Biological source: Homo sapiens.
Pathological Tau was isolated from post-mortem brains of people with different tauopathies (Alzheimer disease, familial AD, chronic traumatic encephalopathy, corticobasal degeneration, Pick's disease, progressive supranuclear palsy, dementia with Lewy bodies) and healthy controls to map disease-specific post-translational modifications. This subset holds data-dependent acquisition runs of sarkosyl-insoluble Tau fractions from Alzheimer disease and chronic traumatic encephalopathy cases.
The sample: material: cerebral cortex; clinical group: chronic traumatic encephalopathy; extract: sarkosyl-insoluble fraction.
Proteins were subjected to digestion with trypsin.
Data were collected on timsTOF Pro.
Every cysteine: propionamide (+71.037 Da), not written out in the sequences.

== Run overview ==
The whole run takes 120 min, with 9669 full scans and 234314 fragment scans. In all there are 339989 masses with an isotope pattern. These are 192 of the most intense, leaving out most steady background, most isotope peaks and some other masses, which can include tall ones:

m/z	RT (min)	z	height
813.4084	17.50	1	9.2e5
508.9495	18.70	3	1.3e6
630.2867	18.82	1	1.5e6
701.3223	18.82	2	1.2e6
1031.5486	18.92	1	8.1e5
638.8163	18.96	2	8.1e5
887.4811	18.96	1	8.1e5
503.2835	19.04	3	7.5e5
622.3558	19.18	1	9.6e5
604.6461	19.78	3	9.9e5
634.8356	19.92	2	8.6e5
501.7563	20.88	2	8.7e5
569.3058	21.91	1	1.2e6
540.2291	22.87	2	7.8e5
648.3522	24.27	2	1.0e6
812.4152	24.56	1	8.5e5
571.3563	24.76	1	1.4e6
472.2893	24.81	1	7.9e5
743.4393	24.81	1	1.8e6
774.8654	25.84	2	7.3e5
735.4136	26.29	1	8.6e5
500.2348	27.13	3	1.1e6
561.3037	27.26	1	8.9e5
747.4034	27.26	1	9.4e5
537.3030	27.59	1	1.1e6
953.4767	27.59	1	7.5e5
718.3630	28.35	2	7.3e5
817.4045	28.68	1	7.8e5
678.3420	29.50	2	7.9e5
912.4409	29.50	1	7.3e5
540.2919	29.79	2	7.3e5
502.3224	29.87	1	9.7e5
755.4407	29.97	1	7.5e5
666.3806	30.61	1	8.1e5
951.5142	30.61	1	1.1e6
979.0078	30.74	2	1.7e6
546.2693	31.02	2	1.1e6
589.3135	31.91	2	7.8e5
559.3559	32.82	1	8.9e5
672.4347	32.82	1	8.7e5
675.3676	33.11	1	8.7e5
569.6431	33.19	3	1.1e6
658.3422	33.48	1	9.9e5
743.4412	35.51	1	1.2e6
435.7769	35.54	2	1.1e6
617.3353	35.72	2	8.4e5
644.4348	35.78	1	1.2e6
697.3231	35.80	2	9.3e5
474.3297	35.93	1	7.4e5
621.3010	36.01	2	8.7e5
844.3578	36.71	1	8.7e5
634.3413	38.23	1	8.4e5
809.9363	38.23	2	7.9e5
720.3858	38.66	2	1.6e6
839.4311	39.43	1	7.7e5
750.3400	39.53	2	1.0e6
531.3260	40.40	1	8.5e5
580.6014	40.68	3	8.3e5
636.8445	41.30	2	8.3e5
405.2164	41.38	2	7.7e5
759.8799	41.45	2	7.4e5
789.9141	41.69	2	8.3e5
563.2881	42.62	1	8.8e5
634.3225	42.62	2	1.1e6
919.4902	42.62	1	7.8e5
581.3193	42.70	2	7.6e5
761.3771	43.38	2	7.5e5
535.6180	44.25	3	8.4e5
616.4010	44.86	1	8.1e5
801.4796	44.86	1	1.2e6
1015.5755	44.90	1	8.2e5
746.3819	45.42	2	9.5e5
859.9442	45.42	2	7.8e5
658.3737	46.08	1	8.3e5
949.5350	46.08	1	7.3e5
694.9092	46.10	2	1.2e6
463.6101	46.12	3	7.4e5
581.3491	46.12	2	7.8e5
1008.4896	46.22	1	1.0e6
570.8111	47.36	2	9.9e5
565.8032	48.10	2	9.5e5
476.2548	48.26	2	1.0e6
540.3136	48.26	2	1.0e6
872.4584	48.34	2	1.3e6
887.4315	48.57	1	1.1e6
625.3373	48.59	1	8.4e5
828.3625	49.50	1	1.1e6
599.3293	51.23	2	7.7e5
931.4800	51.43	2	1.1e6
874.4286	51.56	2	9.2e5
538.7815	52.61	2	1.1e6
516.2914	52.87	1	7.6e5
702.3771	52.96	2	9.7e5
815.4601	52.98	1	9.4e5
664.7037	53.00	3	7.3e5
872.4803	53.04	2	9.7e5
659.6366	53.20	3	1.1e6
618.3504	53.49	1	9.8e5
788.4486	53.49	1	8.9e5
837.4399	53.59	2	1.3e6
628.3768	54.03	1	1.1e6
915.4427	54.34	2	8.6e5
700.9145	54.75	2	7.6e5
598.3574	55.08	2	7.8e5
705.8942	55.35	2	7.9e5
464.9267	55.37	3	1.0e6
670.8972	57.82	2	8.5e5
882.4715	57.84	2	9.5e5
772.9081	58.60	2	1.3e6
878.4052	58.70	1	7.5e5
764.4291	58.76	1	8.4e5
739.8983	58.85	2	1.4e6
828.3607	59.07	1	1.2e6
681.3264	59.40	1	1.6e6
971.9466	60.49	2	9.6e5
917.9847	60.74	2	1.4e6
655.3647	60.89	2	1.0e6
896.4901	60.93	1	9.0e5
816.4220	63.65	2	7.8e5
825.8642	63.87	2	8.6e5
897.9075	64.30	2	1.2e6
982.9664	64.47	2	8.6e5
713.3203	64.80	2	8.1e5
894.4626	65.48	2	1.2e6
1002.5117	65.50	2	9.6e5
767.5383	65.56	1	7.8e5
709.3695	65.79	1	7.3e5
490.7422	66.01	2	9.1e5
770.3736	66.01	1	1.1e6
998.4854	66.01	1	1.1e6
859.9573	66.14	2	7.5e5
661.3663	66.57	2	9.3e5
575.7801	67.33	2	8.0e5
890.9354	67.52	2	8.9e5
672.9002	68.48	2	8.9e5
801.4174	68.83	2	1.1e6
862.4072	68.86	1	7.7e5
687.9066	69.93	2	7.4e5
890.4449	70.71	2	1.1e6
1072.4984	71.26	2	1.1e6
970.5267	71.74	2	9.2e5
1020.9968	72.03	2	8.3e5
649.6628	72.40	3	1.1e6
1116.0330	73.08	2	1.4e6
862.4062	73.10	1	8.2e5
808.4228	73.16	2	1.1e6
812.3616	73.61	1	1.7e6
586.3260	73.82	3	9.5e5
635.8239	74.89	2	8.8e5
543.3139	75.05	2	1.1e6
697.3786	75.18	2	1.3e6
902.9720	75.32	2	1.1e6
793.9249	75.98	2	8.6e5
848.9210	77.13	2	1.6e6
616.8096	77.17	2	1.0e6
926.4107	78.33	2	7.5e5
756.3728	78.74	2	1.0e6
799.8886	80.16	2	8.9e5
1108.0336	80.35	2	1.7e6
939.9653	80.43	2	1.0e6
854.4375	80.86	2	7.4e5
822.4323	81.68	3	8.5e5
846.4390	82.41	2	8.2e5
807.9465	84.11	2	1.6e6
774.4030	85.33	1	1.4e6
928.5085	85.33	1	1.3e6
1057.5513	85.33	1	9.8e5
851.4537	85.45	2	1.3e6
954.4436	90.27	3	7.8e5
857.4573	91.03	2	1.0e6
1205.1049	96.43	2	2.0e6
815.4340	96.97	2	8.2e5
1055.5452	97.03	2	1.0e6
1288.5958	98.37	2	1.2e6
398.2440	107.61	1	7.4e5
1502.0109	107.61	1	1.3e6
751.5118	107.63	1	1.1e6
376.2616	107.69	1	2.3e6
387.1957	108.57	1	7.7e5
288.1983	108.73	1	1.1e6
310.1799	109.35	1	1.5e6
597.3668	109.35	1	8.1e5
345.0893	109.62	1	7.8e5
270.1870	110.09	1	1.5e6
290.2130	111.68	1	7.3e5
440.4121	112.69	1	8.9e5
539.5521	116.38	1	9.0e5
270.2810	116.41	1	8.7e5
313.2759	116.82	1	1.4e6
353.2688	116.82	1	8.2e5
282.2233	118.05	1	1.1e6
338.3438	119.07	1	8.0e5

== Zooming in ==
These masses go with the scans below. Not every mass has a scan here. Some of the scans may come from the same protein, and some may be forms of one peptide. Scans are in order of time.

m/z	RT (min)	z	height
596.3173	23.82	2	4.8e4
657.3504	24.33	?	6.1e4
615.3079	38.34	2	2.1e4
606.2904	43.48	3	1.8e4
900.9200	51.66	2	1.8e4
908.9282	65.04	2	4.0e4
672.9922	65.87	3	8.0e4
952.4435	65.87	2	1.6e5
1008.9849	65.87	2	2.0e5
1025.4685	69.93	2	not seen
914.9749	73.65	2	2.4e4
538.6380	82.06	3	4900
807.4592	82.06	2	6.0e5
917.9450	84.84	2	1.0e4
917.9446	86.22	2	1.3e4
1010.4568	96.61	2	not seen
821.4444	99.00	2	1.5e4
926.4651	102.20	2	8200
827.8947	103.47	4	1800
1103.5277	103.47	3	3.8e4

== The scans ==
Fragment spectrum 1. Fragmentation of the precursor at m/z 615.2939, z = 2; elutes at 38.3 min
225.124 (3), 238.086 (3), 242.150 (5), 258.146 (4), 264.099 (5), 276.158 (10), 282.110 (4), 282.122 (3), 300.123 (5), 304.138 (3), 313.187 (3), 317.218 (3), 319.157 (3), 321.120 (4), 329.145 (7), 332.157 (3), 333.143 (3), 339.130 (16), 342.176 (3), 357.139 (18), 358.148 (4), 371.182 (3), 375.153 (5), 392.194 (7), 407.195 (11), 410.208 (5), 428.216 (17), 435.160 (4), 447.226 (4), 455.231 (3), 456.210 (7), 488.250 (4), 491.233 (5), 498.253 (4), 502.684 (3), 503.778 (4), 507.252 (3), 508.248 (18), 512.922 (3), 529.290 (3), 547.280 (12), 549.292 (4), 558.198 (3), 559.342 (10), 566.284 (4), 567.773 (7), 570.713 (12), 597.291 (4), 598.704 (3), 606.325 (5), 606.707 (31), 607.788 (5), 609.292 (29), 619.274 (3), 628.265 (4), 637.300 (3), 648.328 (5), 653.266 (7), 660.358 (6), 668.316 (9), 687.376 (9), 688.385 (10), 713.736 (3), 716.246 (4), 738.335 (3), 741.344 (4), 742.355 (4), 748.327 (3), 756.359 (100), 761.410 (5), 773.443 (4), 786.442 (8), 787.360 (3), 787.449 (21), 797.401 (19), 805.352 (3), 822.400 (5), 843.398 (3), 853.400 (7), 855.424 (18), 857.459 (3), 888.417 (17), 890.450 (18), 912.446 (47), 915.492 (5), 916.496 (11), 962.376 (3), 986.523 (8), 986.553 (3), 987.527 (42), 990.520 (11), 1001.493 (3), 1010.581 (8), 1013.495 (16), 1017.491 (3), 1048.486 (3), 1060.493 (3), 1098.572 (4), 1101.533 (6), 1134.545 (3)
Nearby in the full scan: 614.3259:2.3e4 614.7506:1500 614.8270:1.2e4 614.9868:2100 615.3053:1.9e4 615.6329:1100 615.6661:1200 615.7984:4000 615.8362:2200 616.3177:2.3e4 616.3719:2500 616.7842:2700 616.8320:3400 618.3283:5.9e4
Marked peaks:
756.359  y_6
912.446  y_8
609.292  y_5
855.424  y_7
508.248  y_4
357.139  b_4-H2O
428.216  y_7++
1013.495  y_9
407.195  y_3
276.158  y_2
456.210  b_5-H2O
300.123  b_3-H2O
375.153  b_4
258.146  y_2-H2O
498.253  y_9-H2O++
507.252  y_9++
Top candidate: ESTGVFTTMEK
Est. probability: 0.99

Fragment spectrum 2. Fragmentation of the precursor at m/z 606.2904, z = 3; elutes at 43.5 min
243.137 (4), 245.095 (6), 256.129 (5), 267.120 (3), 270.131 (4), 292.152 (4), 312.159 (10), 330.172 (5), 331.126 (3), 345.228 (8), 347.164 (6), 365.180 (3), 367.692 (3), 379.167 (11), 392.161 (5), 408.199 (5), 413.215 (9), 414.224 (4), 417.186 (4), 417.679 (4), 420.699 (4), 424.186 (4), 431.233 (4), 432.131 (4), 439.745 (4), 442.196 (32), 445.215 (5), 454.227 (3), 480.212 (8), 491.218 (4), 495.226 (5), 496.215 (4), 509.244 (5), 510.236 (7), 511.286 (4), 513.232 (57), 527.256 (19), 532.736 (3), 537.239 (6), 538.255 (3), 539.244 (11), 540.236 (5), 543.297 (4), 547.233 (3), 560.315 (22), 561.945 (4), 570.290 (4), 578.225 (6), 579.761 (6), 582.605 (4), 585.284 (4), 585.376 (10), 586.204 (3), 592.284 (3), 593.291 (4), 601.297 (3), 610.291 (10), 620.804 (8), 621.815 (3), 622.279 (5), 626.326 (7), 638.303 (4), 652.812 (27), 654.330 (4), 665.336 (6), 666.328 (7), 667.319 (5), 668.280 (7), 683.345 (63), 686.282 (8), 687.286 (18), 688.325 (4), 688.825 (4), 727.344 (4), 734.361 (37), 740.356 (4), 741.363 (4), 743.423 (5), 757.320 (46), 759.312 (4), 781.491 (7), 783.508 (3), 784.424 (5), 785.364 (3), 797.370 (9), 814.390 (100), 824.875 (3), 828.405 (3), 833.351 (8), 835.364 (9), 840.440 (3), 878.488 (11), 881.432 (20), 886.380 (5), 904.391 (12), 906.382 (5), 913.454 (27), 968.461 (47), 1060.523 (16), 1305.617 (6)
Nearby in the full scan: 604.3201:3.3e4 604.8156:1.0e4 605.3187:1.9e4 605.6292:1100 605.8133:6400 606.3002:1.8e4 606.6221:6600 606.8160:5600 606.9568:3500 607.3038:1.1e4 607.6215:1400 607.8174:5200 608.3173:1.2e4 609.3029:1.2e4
Marked peaks:
814.390  y_7
683.345  y_6
513.232  b_6
757.320  b_8
442.196  b_5
913.454  y_8
652.812  y_11++
527.256  y_4
1060.523  y_9
904.391  b_9
539.244  internal PSADAP
610.291  b_7
413.215  y_3
797.370  y_7-NH3
510.236  y_4-NH3
666.328  y_6-NH3
626.326  y_5
245.095  internal PM[Oxidation]
665.336  y_6-H2O
886.380  b_9-H2O
392.161  internal PM[Oxidation]F
408.199  internal GVNH
256.129  b_3
495.226  b_6-H2O
509.244  y_4-H2O
688.825  y_12++ isotope
688.325  y_12++
582.605  y_16+++
424.186  b_5-H2O
592.284  b_7-H2O
824.875  y_15++
Top candidate: APSADAPM[Oxidation]FVMGVNHEK
Est. probability: 0.90
Also possible: APSADAP[Oxidation]MFVMGVNHEK (0.05)

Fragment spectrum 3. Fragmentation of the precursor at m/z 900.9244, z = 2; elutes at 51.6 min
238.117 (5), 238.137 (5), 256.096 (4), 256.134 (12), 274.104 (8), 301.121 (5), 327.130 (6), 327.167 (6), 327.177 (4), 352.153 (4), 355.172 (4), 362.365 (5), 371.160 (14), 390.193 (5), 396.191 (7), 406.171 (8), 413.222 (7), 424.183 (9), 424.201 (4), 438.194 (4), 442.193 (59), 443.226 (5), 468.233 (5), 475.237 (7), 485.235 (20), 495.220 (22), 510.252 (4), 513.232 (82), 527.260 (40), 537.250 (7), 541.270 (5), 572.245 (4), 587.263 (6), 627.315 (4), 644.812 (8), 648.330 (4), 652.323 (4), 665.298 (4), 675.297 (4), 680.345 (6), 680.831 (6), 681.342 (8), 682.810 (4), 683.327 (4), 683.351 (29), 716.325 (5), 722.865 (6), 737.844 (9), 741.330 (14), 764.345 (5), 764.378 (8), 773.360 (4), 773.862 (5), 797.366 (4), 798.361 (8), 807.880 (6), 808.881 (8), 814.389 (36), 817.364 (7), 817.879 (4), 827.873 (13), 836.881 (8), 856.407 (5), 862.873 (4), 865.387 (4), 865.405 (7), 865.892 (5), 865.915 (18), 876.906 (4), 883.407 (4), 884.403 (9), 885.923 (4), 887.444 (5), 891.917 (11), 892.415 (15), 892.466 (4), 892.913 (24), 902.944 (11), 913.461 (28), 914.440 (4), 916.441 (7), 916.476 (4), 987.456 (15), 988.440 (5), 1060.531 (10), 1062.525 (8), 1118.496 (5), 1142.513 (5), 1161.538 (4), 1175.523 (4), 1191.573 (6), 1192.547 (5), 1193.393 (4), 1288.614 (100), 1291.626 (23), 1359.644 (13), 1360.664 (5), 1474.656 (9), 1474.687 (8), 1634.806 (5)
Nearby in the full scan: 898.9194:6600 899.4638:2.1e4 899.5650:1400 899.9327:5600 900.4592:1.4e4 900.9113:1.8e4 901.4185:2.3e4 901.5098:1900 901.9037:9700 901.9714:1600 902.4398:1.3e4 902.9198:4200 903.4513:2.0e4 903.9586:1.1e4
Compared with scan 2, the neutral mass is about 16.02 Da lighter. Recurring here: scan 2's b_5, b_6, y_3, y_4, y_6, y_7, y_8 and y_9. Moved by the same mass, divided by the ion's charge: scan 2's y_11++ to 644.812.
Marked peaks:
1288.614  y_11
513.232  b_6
442.193  b_5
527.260  y_4
814.389  y_7
683.351  y_6
913.461  y_8
892.913  p-NH3++ isotope
495.220  b_6-H2O
485.235  a_6
892.415  p-NH3++
987.456  b_10
741.330  b_8
827.873  b_16++
1359.644  y_12
256.134  b_3
891.917  p-H2O++
1060.531  y_9
737.844  y_13++
424.183  b_5-H2O
274.104  internal SAD
644.812  y_11++
1474.687  y_13
865.405  y_16++
413.222  y_3
475.237  internal PMFV
396.191  y_3-NH3
807.880  y_15-H2O++
1191.573  y_10
327.167  b_4
1118.496  b_11
238.117  b_3-H2O
773.862  y_14++ isotope
764.345  y_14-H2O++
856.407  y_16-H2O++
256.096  internal SAD-H2O
1175.523  b_12
773.360  y_14++
797.366  y_7-NH3
Top candidate: APSADAPMFVMGVNHEK
Est. probability: 0.99

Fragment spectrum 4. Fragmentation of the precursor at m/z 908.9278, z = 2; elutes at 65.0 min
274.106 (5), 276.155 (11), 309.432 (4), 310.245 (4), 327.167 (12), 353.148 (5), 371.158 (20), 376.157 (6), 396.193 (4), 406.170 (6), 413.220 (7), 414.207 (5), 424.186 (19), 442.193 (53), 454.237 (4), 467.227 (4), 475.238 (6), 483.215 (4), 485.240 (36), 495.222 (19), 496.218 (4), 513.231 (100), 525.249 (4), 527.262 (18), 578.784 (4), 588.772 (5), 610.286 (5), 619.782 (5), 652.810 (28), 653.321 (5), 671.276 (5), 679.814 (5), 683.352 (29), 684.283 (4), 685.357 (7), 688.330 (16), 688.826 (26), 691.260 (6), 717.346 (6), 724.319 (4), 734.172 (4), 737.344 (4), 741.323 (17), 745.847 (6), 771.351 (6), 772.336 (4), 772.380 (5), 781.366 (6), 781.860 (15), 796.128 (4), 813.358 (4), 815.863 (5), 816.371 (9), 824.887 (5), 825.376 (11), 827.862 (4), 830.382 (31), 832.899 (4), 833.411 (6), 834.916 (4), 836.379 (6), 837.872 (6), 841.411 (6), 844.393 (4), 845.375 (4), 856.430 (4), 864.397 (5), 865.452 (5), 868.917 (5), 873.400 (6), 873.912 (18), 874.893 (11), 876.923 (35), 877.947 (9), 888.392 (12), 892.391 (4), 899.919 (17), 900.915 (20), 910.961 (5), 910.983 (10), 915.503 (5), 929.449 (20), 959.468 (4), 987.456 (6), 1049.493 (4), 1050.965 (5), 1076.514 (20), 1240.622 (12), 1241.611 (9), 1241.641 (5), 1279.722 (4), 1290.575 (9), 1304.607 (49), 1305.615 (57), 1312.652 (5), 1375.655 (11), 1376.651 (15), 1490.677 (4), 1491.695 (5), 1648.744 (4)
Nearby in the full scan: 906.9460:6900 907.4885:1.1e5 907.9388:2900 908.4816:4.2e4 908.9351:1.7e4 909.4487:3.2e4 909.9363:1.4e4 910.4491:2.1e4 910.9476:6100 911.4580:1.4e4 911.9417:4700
Same neutral mass as scan 2, at another charge, but 21 min later. A modification may sit on another residue here, which would move the fragments between the two sites. Shared peaks include that scan's b_6, b_7, y_3, y_4, y_6, y_11++, y_12++ and y_15++.
Marked peaks:
513.231  b_6
1305.615  y_11 isotope
442.193  b_5
1304.607  y_11
876.923  p-CH4SO++
830.382  y_7
683.352  y_6
652.810  y_11++
688.826  y_12++ isotope
929.449  y_8
1076.514  y_9
371.158  internal PSAD
495.222  b_6-H2O
424.186  b_5-H2O
527.262  y_4
741.323  b_8
899.919  p-H2O++
688.330  y_12++
1376.651  y_12 isotope
327.167  b_4
1240.622  y_11-CH4SO
888.392  b_9
1375.655  y_12
276.155  y_2
816.371  y_15-NH3++
1290.575  b_13
413.220  y_3
475.238  internal PMFV
781.366  y_14++
745.847  y_13++
771.351  b_15++
873.400  y_16++
987.456  b_10
815.863  y_15-H2O++
679.814  y_12-NH3++
274.106  internal SAD
824.887  y_15++
610.286  b_7
864.397  y_16-H2O++
865.452  y_8-CH4SO
813.358  y_7-NH3
1490.677  y_13
1648.744  y_15
396.193  y_3-NH3
959.468  a_10
Top candidate: APSADAPMFVM[Oxidation]GVNHEK
Est. probability: 0.99

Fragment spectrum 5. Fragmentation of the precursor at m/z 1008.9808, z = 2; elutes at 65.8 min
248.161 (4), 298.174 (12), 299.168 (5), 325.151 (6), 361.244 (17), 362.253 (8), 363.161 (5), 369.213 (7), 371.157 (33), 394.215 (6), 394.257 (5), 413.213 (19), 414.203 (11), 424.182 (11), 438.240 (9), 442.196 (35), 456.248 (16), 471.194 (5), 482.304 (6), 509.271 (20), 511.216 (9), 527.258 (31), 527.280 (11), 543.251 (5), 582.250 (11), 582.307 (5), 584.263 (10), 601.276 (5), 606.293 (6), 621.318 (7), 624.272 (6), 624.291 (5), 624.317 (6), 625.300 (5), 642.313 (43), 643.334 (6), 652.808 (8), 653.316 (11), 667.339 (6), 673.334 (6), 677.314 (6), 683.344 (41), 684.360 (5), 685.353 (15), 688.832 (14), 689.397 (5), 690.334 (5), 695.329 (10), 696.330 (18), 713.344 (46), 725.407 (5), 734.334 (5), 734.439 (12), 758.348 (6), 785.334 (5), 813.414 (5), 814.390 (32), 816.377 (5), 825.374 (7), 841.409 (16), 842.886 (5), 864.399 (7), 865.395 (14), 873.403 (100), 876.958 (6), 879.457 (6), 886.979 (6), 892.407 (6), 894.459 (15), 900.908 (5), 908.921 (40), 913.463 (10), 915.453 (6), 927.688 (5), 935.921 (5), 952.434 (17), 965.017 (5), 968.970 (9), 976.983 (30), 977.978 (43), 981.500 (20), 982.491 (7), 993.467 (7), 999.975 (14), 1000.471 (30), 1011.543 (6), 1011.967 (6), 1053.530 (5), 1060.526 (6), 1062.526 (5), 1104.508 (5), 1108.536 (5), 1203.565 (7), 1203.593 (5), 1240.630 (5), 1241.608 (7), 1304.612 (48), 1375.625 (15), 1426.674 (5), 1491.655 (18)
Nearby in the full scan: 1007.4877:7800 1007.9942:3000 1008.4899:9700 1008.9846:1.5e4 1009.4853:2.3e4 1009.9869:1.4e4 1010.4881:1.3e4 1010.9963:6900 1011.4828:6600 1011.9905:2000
Compared with scan 2, this peptide measures about 200.10 Da heavier. The peaks in common include that scan's y_3, y_4, y_6, y_7, y_8, y_9 and y_11++. Moved by the same mass: that scan's b_6 to 713.344 (b_8 here), b_9 to 1104.508 (b_11 here).
Marked peaks:
873.403  y_16++
1304.612  y_11
713.344  b_8
642.313  b_7
683.344  y_6
908.921  y_17++
442.196  internal PSADA
371.157  internal PSAD
814.390  y_7
527.258  y_4
976.983  p-CH4SO++
1000.471  p-NH3++
509.271  b_6-H2O
413.213  y_3
952.434  y_18++
456.248  b_5
841.409  y_16-CH4SO++
685.353  a_8
1375.625  y_12
999.975  p-H2O++
527.280  b_6
913.463  y_8
695.329  b_8-H2O
438.240  b_5-H2O
652.808  y_11++
1203.565  b_12
864.399  y_16-H2O++
369.213  b_4
1060.526  y_9
935.921  b_18++
816.377  y_15-NH3++
1426.674  y_13-CH4SO
624.291  b_7-H2O
1104.508  b_11
Top candidate: ISAPSADAPM[Oxidation]FVMGVNHEK
Est. probability: 0.85
Also possible: ISAPSADAP[Oxidation]MFVMGVNHEK (0.10)

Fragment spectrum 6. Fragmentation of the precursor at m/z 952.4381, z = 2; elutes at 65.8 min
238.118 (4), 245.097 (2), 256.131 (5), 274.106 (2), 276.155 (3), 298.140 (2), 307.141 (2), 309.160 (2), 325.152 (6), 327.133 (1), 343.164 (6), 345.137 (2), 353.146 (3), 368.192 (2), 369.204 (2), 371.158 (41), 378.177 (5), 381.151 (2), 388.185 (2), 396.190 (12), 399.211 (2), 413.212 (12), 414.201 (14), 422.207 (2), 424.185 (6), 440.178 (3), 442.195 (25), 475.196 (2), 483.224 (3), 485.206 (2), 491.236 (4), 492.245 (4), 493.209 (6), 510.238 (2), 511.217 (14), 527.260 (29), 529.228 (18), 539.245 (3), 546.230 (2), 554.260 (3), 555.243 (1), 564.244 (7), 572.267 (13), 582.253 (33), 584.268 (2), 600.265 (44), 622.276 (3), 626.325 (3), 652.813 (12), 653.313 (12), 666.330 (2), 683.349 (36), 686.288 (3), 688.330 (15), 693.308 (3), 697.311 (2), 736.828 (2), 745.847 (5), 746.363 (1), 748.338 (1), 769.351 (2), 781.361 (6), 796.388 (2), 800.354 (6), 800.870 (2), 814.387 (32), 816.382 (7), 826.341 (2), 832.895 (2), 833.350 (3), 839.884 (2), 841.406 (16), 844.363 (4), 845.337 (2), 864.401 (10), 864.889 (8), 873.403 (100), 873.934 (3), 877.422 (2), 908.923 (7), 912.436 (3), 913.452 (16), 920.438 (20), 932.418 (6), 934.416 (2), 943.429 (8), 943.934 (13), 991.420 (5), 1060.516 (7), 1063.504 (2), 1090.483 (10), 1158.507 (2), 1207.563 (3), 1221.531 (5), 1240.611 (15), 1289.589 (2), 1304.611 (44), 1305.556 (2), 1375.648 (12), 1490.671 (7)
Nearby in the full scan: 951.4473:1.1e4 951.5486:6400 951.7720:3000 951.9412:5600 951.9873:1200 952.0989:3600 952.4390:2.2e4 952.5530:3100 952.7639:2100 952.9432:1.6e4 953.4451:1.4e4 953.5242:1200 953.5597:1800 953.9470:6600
Relative to scan 2, this peptide measures about 87.01 Da heavier. Shared peaks include scan 2's y_4, y_5, y_6, y_7, y_8, y_9, y_11++ and y_12++. Shifted by that mass: that scan's b_7 to 697.311 (b_8 here), b_9 to 991.420 (b_10 here).
Marked peaks:
873.403  y_16++
1304.611  y_11
600.265  b_7
371.158  internal PSAD
683.349  y_6
582.253  b_7-H2O
814.387  y_7
527.260  y_4
442.195  internal PSADA
920.438  p-CH4SO++
529.228  b_6
841.406  y_16-CH4SO++
913.452  y_8
688.330  y_12++
1240.611  y_11-CH4SO
414.201  b_5
511.217  b_6-H2O
572.267  a_7
943.934  p-NH3++
1375.648  y_12
396.190  b_5-H2O
653.313  y_11++ isotope
652.813  y_11++
413.212  y_3
1090.483  b_11
864.401  y_16-H2O++
864.889  y_16-NH3++
943.429  p-H2O++
1060.516  y_9
1490.671  y_13
908.923  y_17++
781.361  y_14++
325.152  b_4-H2O
343.164  b_4
745.847  y_13++
256.131  b_3
1221.531  b_12
991.420  b_10
844.363  b_9
238.118  b_3-H2O
491.236  internal PM[Oxidation]FV
622.276  internal PM[Oxidation]FVM
539.245  internal PSADAP
1207.563  y_10
276.155  y_2
626.325  y_5
381.151  internal NHE
510.238  y_4-NH3
666.330  y_6-NH3
826.341  b_9-H2O
245.097  internal PM[Oxidation]
274.106  internal SAD
736.828  y_13-H2O++
697.311  b_8
796.388  y_7-H2O
Top candidate: SAPSADAPM[Oxidation]FVMGVNHEK
Est. probability: 0.98

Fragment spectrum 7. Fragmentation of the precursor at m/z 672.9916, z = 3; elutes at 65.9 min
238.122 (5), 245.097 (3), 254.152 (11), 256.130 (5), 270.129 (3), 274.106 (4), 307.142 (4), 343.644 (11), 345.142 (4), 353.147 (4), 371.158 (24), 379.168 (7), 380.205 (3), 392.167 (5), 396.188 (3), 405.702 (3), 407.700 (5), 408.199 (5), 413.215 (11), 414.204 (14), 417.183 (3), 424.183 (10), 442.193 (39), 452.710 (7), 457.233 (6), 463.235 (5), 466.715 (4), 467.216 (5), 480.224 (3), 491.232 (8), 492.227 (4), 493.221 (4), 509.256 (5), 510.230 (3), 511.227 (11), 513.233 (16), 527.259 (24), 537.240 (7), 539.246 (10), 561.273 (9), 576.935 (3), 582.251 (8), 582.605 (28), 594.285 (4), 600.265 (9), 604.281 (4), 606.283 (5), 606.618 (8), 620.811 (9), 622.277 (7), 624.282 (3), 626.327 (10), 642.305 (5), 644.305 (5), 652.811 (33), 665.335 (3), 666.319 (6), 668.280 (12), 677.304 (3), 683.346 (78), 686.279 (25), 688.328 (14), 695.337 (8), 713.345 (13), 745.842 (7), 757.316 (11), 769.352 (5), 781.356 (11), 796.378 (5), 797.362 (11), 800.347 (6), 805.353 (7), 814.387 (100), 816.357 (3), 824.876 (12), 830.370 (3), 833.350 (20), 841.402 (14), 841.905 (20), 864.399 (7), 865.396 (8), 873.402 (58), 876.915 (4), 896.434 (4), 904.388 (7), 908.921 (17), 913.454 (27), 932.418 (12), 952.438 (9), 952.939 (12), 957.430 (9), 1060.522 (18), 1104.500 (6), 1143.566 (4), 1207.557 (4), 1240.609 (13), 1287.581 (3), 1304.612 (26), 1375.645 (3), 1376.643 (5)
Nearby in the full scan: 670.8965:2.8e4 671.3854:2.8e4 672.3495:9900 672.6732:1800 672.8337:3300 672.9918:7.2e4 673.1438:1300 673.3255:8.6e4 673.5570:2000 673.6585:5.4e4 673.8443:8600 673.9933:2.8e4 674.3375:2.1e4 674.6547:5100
Same neutral mass as scan 5, in a different charge state and at about the same time. Recurring here: that scan's y_8, y_9, y_11, y_11++, y_12, y_16++, y_17++ and y_18++.
Marked peaks:
814.387  y_7
683.346  y_6
873.402  y_16++
442.193  internal PSADA
652.811  y_11++
582.605  y_16+++
913.454  y_8
1304.612  y_11
527.259  y_4
371.158  internal PSAD
841.905  y_16-CH4SO++ isotope
1060.522  y_9
908.921  y_17++
841.402  y_16-CH4SO++
688.328  y_12++
1240.609  y_11-CH4SO
713.345  b_8
824.876  y_15++
952.939  y_18++ isotope
797.362  y_7-NH3
781.356  y_14++
413.215  y_3
254.152  b_3-H2O
626.327  y_5
539.246  internal PSADAP
952.438  y_18++
620.811  y_11-CH4SO++
957.430  b_10
606.618  y_17+++ isotope
491.232  internal PM[Oxidation]FV
695.337  b_8-H2O
745.842  y_13++
864.399  y_16-H2O++
457.233  y_8++
666.319  y_6-NH3
1104.500  b_11
642.305  b_7
408.199  internal GVNH
407.700  y_7++
256.130  internal SAP
392.167  internal PM[Oxidation]F
606.283  y_17+++
1376.643  y_12 isotope
796.378  y_7-H2O
345.142  internal SADA
604.281  y_10++
1207.557  y_10
896.434  y_8-NH3
274.106  internal SAD
1143.566  y_10-CH4SO
245.097  internal PM[Oxidation]
1375.645  y_12
665.335  y_6-H2O
510.230  y_4-NH3
1287.581  y_11-NH3
396.188  y_3-NH3
816.357  y_15-NH3++
Top candidate: ISAPSADAPM[Oxidation]FVMGVNHEK
Est. probability: 0.99

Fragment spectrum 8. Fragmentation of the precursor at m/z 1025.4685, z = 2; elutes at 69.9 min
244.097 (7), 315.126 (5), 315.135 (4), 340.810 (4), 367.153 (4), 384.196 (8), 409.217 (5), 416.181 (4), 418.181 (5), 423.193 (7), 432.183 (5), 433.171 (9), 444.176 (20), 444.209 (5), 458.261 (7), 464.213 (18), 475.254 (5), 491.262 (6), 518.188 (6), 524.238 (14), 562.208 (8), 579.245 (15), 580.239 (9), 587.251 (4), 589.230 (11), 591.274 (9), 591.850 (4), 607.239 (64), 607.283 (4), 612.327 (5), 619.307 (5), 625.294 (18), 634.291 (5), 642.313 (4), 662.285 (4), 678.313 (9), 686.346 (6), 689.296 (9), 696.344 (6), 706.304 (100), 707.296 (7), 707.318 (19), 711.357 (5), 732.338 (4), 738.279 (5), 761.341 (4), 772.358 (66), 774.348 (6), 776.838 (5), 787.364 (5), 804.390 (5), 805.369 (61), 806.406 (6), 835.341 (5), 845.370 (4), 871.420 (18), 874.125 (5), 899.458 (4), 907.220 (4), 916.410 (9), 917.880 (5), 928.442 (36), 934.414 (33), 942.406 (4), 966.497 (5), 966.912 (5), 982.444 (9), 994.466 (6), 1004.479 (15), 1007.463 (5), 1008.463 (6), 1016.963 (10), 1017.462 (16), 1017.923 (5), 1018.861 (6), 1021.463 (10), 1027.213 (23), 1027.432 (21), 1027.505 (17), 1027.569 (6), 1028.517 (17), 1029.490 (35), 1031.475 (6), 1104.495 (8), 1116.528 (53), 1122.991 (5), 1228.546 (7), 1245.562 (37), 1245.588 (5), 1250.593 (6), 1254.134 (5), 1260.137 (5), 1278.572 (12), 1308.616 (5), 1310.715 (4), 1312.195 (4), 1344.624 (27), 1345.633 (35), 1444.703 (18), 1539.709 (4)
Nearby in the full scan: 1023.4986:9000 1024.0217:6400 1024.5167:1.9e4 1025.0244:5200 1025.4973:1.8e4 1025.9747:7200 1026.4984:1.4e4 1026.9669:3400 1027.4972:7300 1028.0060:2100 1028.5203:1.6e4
Marked peaks:
706.304  b_7
772.358  y_6
607.239  b_6
805.369  b_8
1116.528  y_10
1245.562  y_11
928.442  y_8
1029.490  y_9
1345.633  y_12 isotope
934.414  b_9
1344.624  y_12
444.176  b_5
871.420  y_7
625.294  y_5
1017.462  p-NH3++ isotope
524.238  y_4
1278.572  b_13
589.230  b_6-H2O
1016.963  p-NH3++
1021.463  b_10
678.313  a_7
916.410  b_9-H2O
1104.495  b_11-H2O
423.193  y_3
244.097  b_3
1228.546  y_11-NH3
1250.593  a_13
315.126  b_4
787.364  b_8-H2O
607.283  y_5-H2O
Top candidate: DAGAEYVVESTGVFTTM[Oxidation]EK
Est. probability: 0.99

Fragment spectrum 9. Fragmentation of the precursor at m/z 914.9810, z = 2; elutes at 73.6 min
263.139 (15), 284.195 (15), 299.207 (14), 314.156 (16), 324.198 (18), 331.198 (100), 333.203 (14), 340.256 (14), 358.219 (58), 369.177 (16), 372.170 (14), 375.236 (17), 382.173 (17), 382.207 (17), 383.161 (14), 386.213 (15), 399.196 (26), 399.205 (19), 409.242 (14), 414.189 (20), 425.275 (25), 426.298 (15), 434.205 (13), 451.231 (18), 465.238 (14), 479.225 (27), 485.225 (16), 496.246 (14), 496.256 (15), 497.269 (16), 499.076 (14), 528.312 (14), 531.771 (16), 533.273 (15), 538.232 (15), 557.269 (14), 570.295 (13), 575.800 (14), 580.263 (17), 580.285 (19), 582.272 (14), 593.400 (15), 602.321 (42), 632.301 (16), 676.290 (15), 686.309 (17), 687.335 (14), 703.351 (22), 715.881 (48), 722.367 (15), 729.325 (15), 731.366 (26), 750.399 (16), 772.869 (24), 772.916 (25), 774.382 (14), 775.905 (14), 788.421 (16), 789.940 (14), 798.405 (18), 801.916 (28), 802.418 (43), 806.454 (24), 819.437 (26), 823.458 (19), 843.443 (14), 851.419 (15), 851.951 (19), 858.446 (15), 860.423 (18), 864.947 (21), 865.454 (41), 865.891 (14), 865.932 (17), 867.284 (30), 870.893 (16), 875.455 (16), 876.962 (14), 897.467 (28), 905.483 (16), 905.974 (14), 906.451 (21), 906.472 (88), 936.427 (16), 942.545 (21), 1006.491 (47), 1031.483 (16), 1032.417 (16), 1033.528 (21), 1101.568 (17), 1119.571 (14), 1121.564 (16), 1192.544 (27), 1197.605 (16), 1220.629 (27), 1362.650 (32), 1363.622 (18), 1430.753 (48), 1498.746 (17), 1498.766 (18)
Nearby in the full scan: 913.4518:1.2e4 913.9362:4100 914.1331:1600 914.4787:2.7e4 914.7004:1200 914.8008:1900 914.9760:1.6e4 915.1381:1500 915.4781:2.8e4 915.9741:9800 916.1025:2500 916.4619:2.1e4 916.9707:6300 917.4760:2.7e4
Marked peaks:
331.198  y_3
906.472  p-NH3++
1430.753  y_12
715.881  y_12++
1006.491  y_8
602.321  y_5
1220.629  y_10
479.225  b_5-NH3
399.196  b_4
731.366  y_6
425.275  internal PITI
772.916  y_13++
806.454  b_8-NH3
823.458  b_8
798.405  b_14++
1498.766  b_13
1101.568  y_9-H2O
382.173  b_4-NH3
382.207  internal GNPI
858.446  y_15++
496.256  b_5
905.974  p-H2O++
1119.571  y_9
Top candidate: INGNPITIFQERDPSK
Est. probability: 0.99

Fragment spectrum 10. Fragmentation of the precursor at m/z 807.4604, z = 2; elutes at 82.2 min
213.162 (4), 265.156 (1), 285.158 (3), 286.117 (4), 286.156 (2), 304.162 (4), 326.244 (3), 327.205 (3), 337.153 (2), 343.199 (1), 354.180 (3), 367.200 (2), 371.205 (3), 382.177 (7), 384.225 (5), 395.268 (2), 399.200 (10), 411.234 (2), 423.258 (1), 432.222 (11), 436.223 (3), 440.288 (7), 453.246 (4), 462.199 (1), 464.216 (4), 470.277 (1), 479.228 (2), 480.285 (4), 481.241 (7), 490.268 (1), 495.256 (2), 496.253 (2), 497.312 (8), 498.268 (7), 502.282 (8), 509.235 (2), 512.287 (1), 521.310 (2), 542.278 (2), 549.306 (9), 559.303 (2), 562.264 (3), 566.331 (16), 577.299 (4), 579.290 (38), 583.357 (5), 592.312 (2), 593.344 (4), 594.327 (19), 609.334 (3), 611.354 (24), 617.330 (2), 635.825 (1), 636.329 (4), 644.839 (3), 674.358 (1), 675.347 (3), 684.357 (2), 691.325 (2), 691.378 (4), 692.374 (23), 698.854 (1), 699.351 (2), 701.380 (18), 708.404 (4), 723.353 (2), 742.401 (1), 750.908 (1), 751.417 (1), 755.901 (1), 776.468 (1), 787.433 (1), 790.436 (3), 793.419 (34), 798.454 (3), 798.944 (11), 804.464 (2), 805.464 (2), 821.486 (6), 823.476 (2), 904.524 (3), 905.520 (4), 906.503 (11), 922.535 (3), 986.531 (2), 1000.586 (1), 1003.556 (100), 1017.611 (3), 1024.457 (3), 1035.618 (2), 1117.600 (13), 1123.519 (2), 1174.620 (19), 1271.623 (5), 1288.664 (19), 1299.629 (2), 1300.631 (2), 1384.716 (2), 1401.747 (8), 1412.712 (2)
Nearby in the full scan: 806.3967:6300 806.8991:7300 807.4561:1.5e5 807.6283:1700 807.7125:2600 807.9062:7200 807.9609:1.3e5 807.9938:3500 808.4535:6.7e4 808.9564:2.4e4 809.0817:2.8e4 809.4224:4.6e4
Marked peaks:
1003.556  y_8
579.290  y_4
793.419  y_6
611.354  b_6
692.374  y_5
1174.620  y_10
594.327  b_6-NH3
1288.664  y_11
701.380  y_12++
1117.600  y_9
798.944  p-NH3++
432.222  y_3
906.503  y_7
399.200  internal INGN
502.282  y_8++
1401.747  y_12
497.312  b_5
440.288  b_4
821.486  b_8
384.225  internal VING
583.357  a_6
1271.623  y_11-NH3
636.329  y_11-NH3++
286.117  internal NGN
304.162  y_2
691.378  b_7-NH3
213.162  b_2
708.404  b_7
593.344  b_6-H2O
480.285  b_5-NH3
905.520  b_9-NH3
326.244  b_3
285.158  internal ING
798.454  p-H2O++
1017.611  b_10-H2O
675.347  y_5-NH3
562.264  y_4-NH3
922.535  b_9
327.205  internal VIN
644.839  y_11++
904.524  b_9-H2O
1384.716  y_12-NH3
559.303  y_9++
986.531  y_8-NH3
1035.618  b_10
804.464  b_8-NH3
742.401  y_13-NH3++
423.258  b_4-NH3
750.908  y_13++
635.825  y_11-H2O++
674.358  y_5-H2O
Top candidate: LVINGNPITIFQER
Est. probability: 0.99
Further peaks fit a co-eluting peptide: TIQFVDWCPTGFK (2+), giving b_3 343.199, b_4 490.268, y_5 549.306, y_6 723.353, y_8 1024.457, y_9 1123.519

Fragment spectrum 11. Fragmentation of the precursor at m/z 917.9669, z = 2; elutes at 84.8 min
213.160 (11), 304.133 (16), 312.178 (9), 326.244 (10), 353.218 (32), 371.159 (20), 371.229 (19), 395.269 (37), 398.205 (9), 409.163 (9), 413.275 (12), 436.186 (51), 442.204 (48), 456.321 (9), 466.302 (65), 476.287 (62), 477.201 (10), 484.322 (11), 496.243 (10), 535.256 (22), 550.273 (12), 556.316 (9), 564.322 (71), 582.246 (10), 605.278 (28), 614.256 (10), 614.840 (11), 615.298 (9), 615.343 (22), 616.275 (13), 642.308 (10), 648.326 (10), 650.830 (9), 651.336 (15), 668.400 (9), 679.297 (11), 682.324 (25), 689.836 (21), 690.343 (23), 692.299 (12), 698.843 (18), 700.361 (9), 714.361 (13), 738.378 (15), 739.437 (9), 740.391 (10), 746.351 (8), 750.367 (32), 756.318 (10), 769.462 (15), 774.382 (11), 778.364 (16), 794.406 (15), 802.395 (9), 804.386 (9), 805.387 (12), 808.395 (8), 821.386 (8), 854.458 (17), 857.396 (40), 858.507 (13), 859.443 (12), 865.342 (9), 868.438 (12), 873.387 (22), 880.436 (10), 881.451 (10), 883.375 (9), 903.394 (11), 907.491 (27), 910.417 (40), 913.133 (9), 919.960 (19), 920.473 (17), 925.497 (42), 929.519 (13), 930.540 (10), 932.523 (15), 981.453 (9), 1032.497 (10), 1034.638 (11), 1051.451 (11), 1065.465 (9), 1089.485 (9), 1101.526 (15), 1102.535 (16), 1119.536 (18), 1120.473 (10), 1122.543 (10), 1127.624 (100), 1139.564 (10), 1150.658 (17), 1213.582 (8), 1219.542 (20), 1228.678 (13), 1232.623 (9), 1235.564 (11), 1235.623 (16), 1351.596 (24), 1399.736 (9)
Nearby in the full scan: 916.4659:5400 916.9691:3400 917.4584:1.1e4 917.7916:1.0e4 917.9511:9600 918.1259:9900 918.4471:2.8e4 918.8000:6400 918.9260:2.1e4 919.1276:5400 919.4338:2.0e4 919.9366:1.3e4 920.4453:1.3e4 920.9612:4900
Marked peaks:
466.302  b_5-H2O
436.186  y_4
925.497  b_10
910.417  y_8
395.269  b_4-H2O
907.491  b_10-H2O
682.324  y_6
1351.596  y_13
535.256  y_5
371.159  internal PSAD
854.458  b_9
304.133  internal VM[Oxidation]G
413.275  b_4
213.160  b_2
679.297  internal PMFVM[Oxidation]G
326.244  b_3
1399.736  b_14
981.453  y_9
739.437  b_8
668.400  b_7
Top candidate: VIISAPSADAPMFVM[Oxidation]GVN
Est. probability: 0.99

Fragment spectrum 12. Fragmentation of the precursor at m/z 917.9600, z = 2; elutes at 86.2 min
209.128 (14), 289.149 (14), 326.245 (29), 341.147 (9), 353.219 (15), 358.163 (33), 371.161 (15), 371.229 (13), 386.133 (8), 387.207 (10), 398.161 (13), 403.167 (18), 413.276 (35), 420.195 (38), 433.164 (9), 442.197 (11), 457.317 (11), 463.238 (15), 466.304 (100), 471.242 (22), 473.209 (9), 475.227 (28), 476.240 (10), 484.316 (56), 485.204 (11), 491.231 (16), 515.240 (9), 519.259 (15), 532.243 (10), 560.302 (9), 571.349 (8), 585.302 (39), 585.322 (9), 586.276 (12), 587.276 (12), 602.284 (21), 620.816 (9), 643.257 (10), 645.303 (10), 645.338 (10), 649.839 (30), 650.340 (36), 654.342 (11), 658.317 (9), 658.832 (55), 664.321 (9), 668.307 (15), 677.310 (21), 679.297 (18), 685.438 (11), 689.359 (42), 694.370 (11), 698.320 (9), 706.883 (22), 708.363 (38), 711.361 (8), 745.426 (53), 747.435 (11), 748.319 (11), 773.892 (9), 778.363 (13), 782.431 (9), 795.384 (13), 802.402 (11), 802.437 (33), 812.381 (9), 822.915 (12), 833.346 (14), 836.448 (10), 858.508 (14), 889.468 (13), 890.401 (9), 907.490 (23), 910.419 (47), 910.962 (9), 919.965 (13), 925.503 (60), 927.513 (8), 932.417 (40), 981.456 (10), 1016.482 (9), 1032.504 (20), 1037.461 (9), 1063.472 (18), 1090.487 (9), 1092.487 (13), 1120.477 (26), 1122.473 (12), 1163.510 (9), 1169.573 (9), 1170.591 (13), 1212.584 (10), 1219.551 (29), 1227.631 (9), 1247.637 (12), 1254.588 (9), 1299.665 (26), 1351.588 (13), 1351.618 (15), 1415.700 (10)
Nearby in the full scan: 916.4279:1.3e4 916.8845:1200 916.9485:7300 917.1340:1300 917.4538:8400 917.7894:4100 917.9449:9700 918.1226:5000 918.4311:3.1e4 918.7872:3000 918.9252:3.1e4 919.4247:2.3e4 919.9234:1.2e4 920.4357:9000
The same precursor as scan 11. A modification may sit on another residue here, which would move the fragments between the two sites. Shared peaks include that scan's b_3, b_4, b_10, y_8, y_9 and y_13.
Marked peaks:
466.304  b_5-H2O
925.503  b_10
484.316  b_5
910.419  y_8
420.195  y_4
413.276  b_4
326.245  b_3
907.490  b_10-H2O
679.297  internal PM[Oxidation]FVMG
403.167  y_4-NH3
491.231  internal PM[Oxidation]FV
519.259  y_5
289.149  y_3
1351.588  y_13
442.197  internal PSADA
1415.700  b_14
836.448  b_9-H2O
981.456  y_9
387.207  internal VMGV
1169.573  b_12
Top candidate: VIISAPSADAPM[Oxidation]FVMGVN
Est. probability: 0.95

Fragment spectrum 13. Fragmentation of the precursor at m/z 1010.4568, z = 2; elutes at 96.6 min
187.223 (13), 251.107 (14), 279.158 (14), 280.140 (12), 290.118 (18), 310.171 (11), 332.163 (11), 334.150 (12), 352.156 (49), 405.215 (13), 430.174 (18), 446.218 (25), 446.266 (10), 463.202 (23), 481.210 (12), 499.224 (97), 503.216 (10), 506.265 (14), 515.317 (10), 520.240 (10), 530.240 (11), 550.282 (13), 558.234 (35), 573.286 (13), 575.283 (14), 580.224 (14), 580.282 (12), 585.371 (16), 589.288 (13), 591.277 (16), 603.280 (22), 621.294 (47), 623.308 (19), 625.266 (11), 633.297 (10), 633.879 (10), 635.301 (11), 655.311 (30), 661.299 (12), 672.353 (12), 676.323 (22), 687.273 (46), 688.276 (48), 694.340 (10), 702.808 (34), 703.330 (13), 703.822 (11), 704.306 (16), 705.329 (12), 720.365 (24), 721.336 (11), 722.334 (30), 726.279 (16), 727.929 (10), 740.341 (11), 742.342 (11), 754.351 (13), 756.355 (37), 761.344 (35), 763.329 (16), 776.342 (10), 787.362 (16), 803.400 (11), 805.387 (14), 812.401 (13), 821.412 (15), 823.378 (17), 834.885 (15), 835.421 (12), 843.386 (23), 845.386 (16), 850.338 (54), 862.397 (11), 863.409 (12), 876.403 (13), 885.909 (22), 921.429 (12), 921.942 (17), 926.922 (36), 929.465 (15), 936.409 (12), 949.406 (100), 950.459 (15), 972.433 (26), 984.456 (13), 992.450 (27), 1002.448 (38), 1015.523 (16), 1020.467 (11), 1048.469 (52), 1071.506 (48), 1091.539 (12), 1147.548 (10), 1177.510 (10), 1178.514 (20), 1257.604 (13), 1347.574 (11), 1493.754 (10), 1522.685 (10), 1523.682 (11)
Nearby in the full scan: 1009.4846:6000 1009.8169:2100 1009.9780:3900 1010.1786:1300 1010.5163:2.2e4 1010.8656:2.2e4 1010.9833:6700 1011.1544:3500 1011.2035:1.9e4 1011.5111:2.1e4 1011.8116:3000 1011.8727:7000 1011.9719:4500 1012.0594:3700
Marked peaks:
949.406  b_9
499.224  y_4
850.338  b_8
1048.469  b_10
352.156  y_3
1071.506  y_10
687.273  b_7
756.355  y_7
558.234  b_6
655.311  y_6
972.433  y_9
843.386  y_8
430.174  b_4
251.107  y_2
405.215  internal TGVF
580.282  y_5-H2O
481.210  y_4-H2O
530.240  a_6
1347.574  b_13-H2O
1177.510  b_11
Top candidate: WGDAGAEYVVESTGVFTTM
Est. probability: 0.99

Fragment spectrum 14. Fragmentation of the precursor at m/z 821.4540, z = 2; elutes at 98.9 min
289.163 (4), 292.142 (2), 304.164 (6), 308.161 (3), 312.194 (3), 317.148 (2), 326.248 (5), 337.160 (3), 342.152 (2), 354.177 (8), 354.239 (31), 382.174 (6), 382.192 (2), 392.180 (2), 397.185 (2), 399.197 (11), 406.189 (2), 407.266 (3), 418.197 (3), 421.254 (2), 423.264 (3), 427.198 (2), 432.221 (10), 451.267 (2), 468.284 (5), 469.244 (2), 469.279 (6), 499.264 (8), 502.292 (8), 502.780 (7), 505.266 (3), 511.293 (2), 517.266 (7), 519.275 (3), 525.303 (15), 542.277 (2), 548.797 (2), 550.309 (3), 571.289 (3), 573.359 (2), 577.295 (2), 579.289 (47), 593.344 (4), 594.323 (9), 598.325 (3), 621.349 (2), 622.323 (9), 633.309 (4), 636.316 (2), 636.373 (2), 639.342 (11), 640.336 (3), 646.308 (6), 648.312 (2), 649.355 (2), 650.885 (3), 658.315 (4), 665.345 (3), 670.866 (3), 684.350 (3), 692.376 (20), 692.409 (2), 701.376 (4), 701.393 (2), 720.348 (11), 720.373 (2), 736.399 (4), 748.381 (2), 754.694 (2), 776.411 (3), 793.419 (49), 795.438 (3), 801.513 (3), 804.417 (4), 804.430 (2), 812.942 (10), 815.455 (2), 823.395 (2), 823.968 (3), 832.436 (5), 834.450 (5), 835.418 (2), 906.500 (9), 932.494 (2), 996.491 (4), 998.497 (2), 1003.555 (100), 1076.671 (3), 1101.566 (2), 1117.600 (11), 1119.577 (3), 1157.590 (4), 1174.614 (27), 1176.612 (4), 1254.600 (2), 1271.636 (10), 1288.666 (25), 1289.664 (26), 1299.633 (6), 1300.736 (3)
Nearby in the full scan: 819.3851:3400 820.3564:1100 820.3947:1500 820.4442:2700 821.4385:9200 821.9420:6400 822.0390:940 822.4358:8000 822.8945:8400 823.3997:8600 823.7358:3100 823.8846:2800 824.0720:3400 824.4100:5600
Against scan 10, the neutral mass is about 27.99 Da heavier. Shared peaks include scan 10's y_5, y_6, y_7, y_8, y_9, y_10, y_11 and y_12++. Shifted by that mass: that scan's b_3 to 354.239, b_4 to 468.284, b_5 to 525.303, b_6 to 639.342, b_7 to 736.399.
Marked peaks:
1003.555  y_8
793.419  y_6
579.289  y_4
354.239  b_3
1174.614  y_10
1289.664  y_11 isotope
1288.666  y_11
692.376  y_5
525.303  b_5
639.342  b_6
399.197  internal INGN
1117.600  y_9
812.942  p-NH3++
1271.636  y_11-NH3
432.221  y_3
622.323  b_6-NH3
906.500  y_7
304.164  y_2
468.284  b_4
326.248  a_3
736.399  b_7
701.376  y_12++
1157.590  y_10-NH3
312.194  internal PIT
636.316  y_11-NH3++
Top candidate: [Formyl]-LVINGNPITIFQER
Est. probability: 0.90

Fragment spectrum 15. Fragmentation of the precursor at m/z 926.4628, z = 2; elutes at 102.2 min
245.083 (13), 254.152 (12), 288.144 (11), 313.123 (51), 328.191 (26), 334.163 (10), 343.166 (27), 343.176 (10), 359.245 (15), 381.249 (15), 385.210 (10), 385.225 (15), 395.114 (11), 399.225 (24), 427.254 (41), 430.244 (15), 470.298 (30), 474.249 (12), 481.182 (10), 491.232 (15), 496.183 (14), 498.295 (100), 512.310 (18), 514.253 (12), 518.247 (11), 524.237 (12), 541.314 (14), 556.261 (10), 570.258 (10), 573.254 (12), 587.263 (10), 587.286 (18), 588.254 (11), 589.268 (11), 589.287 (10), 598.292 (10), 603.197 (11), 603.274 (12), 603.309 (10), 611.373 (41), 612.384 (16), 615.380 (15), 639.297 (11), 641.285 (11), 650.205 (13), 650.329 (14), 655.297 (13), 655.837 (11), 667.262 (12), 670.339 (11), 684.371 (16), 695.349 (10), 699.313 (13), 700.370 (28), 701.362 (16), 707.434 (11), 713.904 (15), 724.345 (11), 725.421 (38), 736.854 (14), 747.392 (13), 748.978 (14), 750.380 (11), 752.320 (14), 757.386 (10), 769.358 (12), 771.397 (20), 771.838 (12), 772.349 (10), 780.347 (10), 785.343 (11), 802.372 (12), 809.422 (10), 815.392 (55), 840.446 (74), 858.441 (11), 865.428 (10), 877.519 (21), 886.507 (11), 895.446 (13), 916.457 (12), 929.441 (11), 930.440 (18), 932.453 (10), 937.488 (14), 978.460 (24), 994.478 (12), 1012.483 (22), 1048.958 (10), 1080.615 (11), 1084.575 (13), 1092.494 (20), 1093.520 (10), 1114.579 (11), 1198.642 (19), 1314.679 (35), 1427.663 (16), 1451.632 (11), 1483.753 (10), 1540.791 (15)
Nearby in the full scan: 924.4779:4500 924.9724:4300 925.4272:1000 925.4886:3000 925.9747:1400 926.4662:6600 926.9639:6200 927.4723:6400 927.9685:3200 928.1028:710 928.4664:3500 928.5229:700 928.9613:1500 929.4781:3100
Marked peaks:
498.295  b_5
840.446  b_8
313.123  y_2
427.254  b_4
611.373  b_6
725.421  b_7
470.298  a_5
700.370  internal PFIDLN
328.191  b_3
399.225  internal DIVA
1012.483  y_8
937.488  b_9
1084.575  b_10
994.478  y_8-H2O
Top candidate: VDIVAINDPFIDLNYM
Est. probability: 0.99

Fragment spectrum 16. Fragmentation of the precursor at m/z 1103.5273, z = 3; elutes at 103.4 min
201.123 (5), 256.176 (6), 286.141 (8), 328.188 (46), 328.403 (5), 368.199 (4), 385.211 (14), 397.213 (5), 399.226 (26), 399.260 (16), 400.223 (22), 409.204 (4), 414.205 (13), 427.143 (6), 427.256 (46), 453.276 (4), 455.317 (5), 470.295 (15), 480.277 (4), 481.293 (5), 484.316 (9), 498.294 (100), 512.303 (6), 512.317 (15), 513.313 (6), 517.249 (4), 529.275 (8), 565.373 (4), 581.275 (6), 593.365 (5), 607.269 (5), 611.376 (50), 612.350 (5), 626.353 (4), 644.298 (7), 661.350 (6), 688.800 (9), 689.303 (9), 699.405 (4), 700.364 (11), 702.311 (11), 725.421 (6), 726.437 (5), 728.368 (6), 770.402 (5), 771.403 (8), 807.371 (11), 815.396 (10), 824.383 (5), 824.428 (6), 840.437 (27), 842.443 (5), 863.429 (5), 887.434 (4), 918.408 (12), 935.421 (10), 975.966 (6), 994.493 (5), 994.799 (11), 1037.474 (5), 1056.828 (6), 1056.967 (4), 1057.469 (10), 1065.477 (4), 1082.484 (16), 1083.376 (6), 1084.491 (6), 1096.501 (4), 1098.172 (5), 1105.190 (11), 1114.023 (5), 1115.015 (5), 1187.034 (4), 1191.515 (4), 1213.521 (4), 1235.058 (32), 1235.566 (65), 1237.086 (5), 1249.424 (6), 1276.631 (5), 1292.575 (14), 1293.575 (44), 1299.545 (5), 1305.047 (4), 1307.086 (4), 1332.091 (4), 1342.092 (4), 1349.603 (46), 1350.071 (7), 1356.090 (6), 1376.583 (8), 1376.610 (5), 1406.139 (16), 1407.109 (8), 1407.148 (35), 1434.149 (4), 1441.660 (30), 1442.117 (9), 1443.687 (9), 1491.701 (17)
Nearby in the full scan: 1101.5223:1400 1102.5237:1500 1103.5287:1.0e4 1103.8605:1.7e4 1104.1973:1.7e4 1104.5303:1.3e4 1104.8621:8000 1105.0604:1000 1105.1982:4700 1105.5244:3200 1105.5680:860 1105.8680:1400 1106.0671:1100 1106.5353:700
Relative to scan 15, the neutral mass is about 1456.65 Da heavier. Recurring here: that scan's b_3, b_4, b_5, b_6, b_7 and b_8.
Marked peaks:
498.294  b_5
1235.566  y_20++ isotope
611.376  b_6
328.188  b_3
1349.603  y_22++
427.256  b_4
1235.058  y_20++
1441.660  y_24++
840.437  b_8
399.226  internal DIVA
1082.484  y_9
1406.139  y_23++
399.260  a_4
470.295  a_5
1292.575  y_21++
918.408  y_8-NH3
700.364  internal PFIDLN
807.371  y_7
935.421  y_8
688.800  y_11++
689.303  y_11++ isotope
529.275  y_5
1376.583  y_11
644.298  y_6
725.421  b_7
593.365  b_6-H2O
607.269  y_10++
1213.521  y_10
480.277  b_5-H2O
1065.477  y_9-NH3
Top candidate: VDIVAINDPFIDLNYMVYMFQYDSTHGK
Est. probability: 0.90

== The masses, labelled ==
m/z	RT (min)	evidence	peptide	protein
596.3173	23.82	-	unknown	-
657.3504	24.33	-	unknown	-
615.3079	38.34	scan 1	ESTGVFTTMEK	GAPDH
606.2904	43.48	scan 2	APSADAPM[Oxidation]FVMGVNHEK (site uncertain)	GAPDH
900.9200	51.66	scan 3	APSADAPMFVMGVNHEK	GAPDH
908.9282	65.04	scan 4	APSADAPMFVM[Oxidation]GVNHEK	GAPDH
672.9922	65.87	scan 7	ISAPSADAPM[Oxidation]FVMGVNHEK	GAPDH
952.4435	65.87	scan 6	SAPSADAPM[Oxidation]FVMGVNHEK	GAPDH
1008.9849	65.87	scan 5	ISAPSADAPM[Oxidation]FVMGVNHEK (site uncertain)	GAPDH
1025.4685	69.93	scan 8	DAGAEYVVESTGVFTTM[Oxidation]EK	GAPDH
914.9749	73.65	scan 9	INGNPITIFQERDPSK	GAPDH
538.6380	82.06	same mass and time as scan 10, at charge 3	LVINGNPITIFQER	GAPDH
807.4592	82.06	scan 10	LVINGNPITIFQER	GAPDH
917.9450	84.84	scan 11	VIISAPSADAPMFVM[Oxidation]GVN	GAPDH
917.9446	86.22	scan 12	VIISAPSADAPM[Oxidation]FVMGVN	GAPDH
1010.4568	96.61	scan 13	WGDAGAEYVVESTGVFTTM	GAPDH
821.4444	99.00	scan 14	[Formyl]-LVINGNPITIFQER	GAPDH
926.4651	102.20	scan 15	VDIVAINDPFIDLNYM	GAPDH
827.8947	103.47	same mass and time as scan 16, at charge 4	VDIVAINDPFIDLNYMVYMFQYDSTHGK	GAPDH
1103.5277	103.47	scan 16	VDIVAINDPFIDLNYMVYMFQYDSTHGK	GAPDH

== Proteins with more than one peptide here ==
- Scans 1, 2, 3, 4, 5, 6, 7, 8, 9, 10, 11, 12, 13, 14, 15 and 16: 11 peptides of Glyceraldehyde-3-phosphate dehydrogenase (GAPDH, P04406). These scans cover residues 28-55, 67-84, 87-107 and 119-139 of its 335 residues.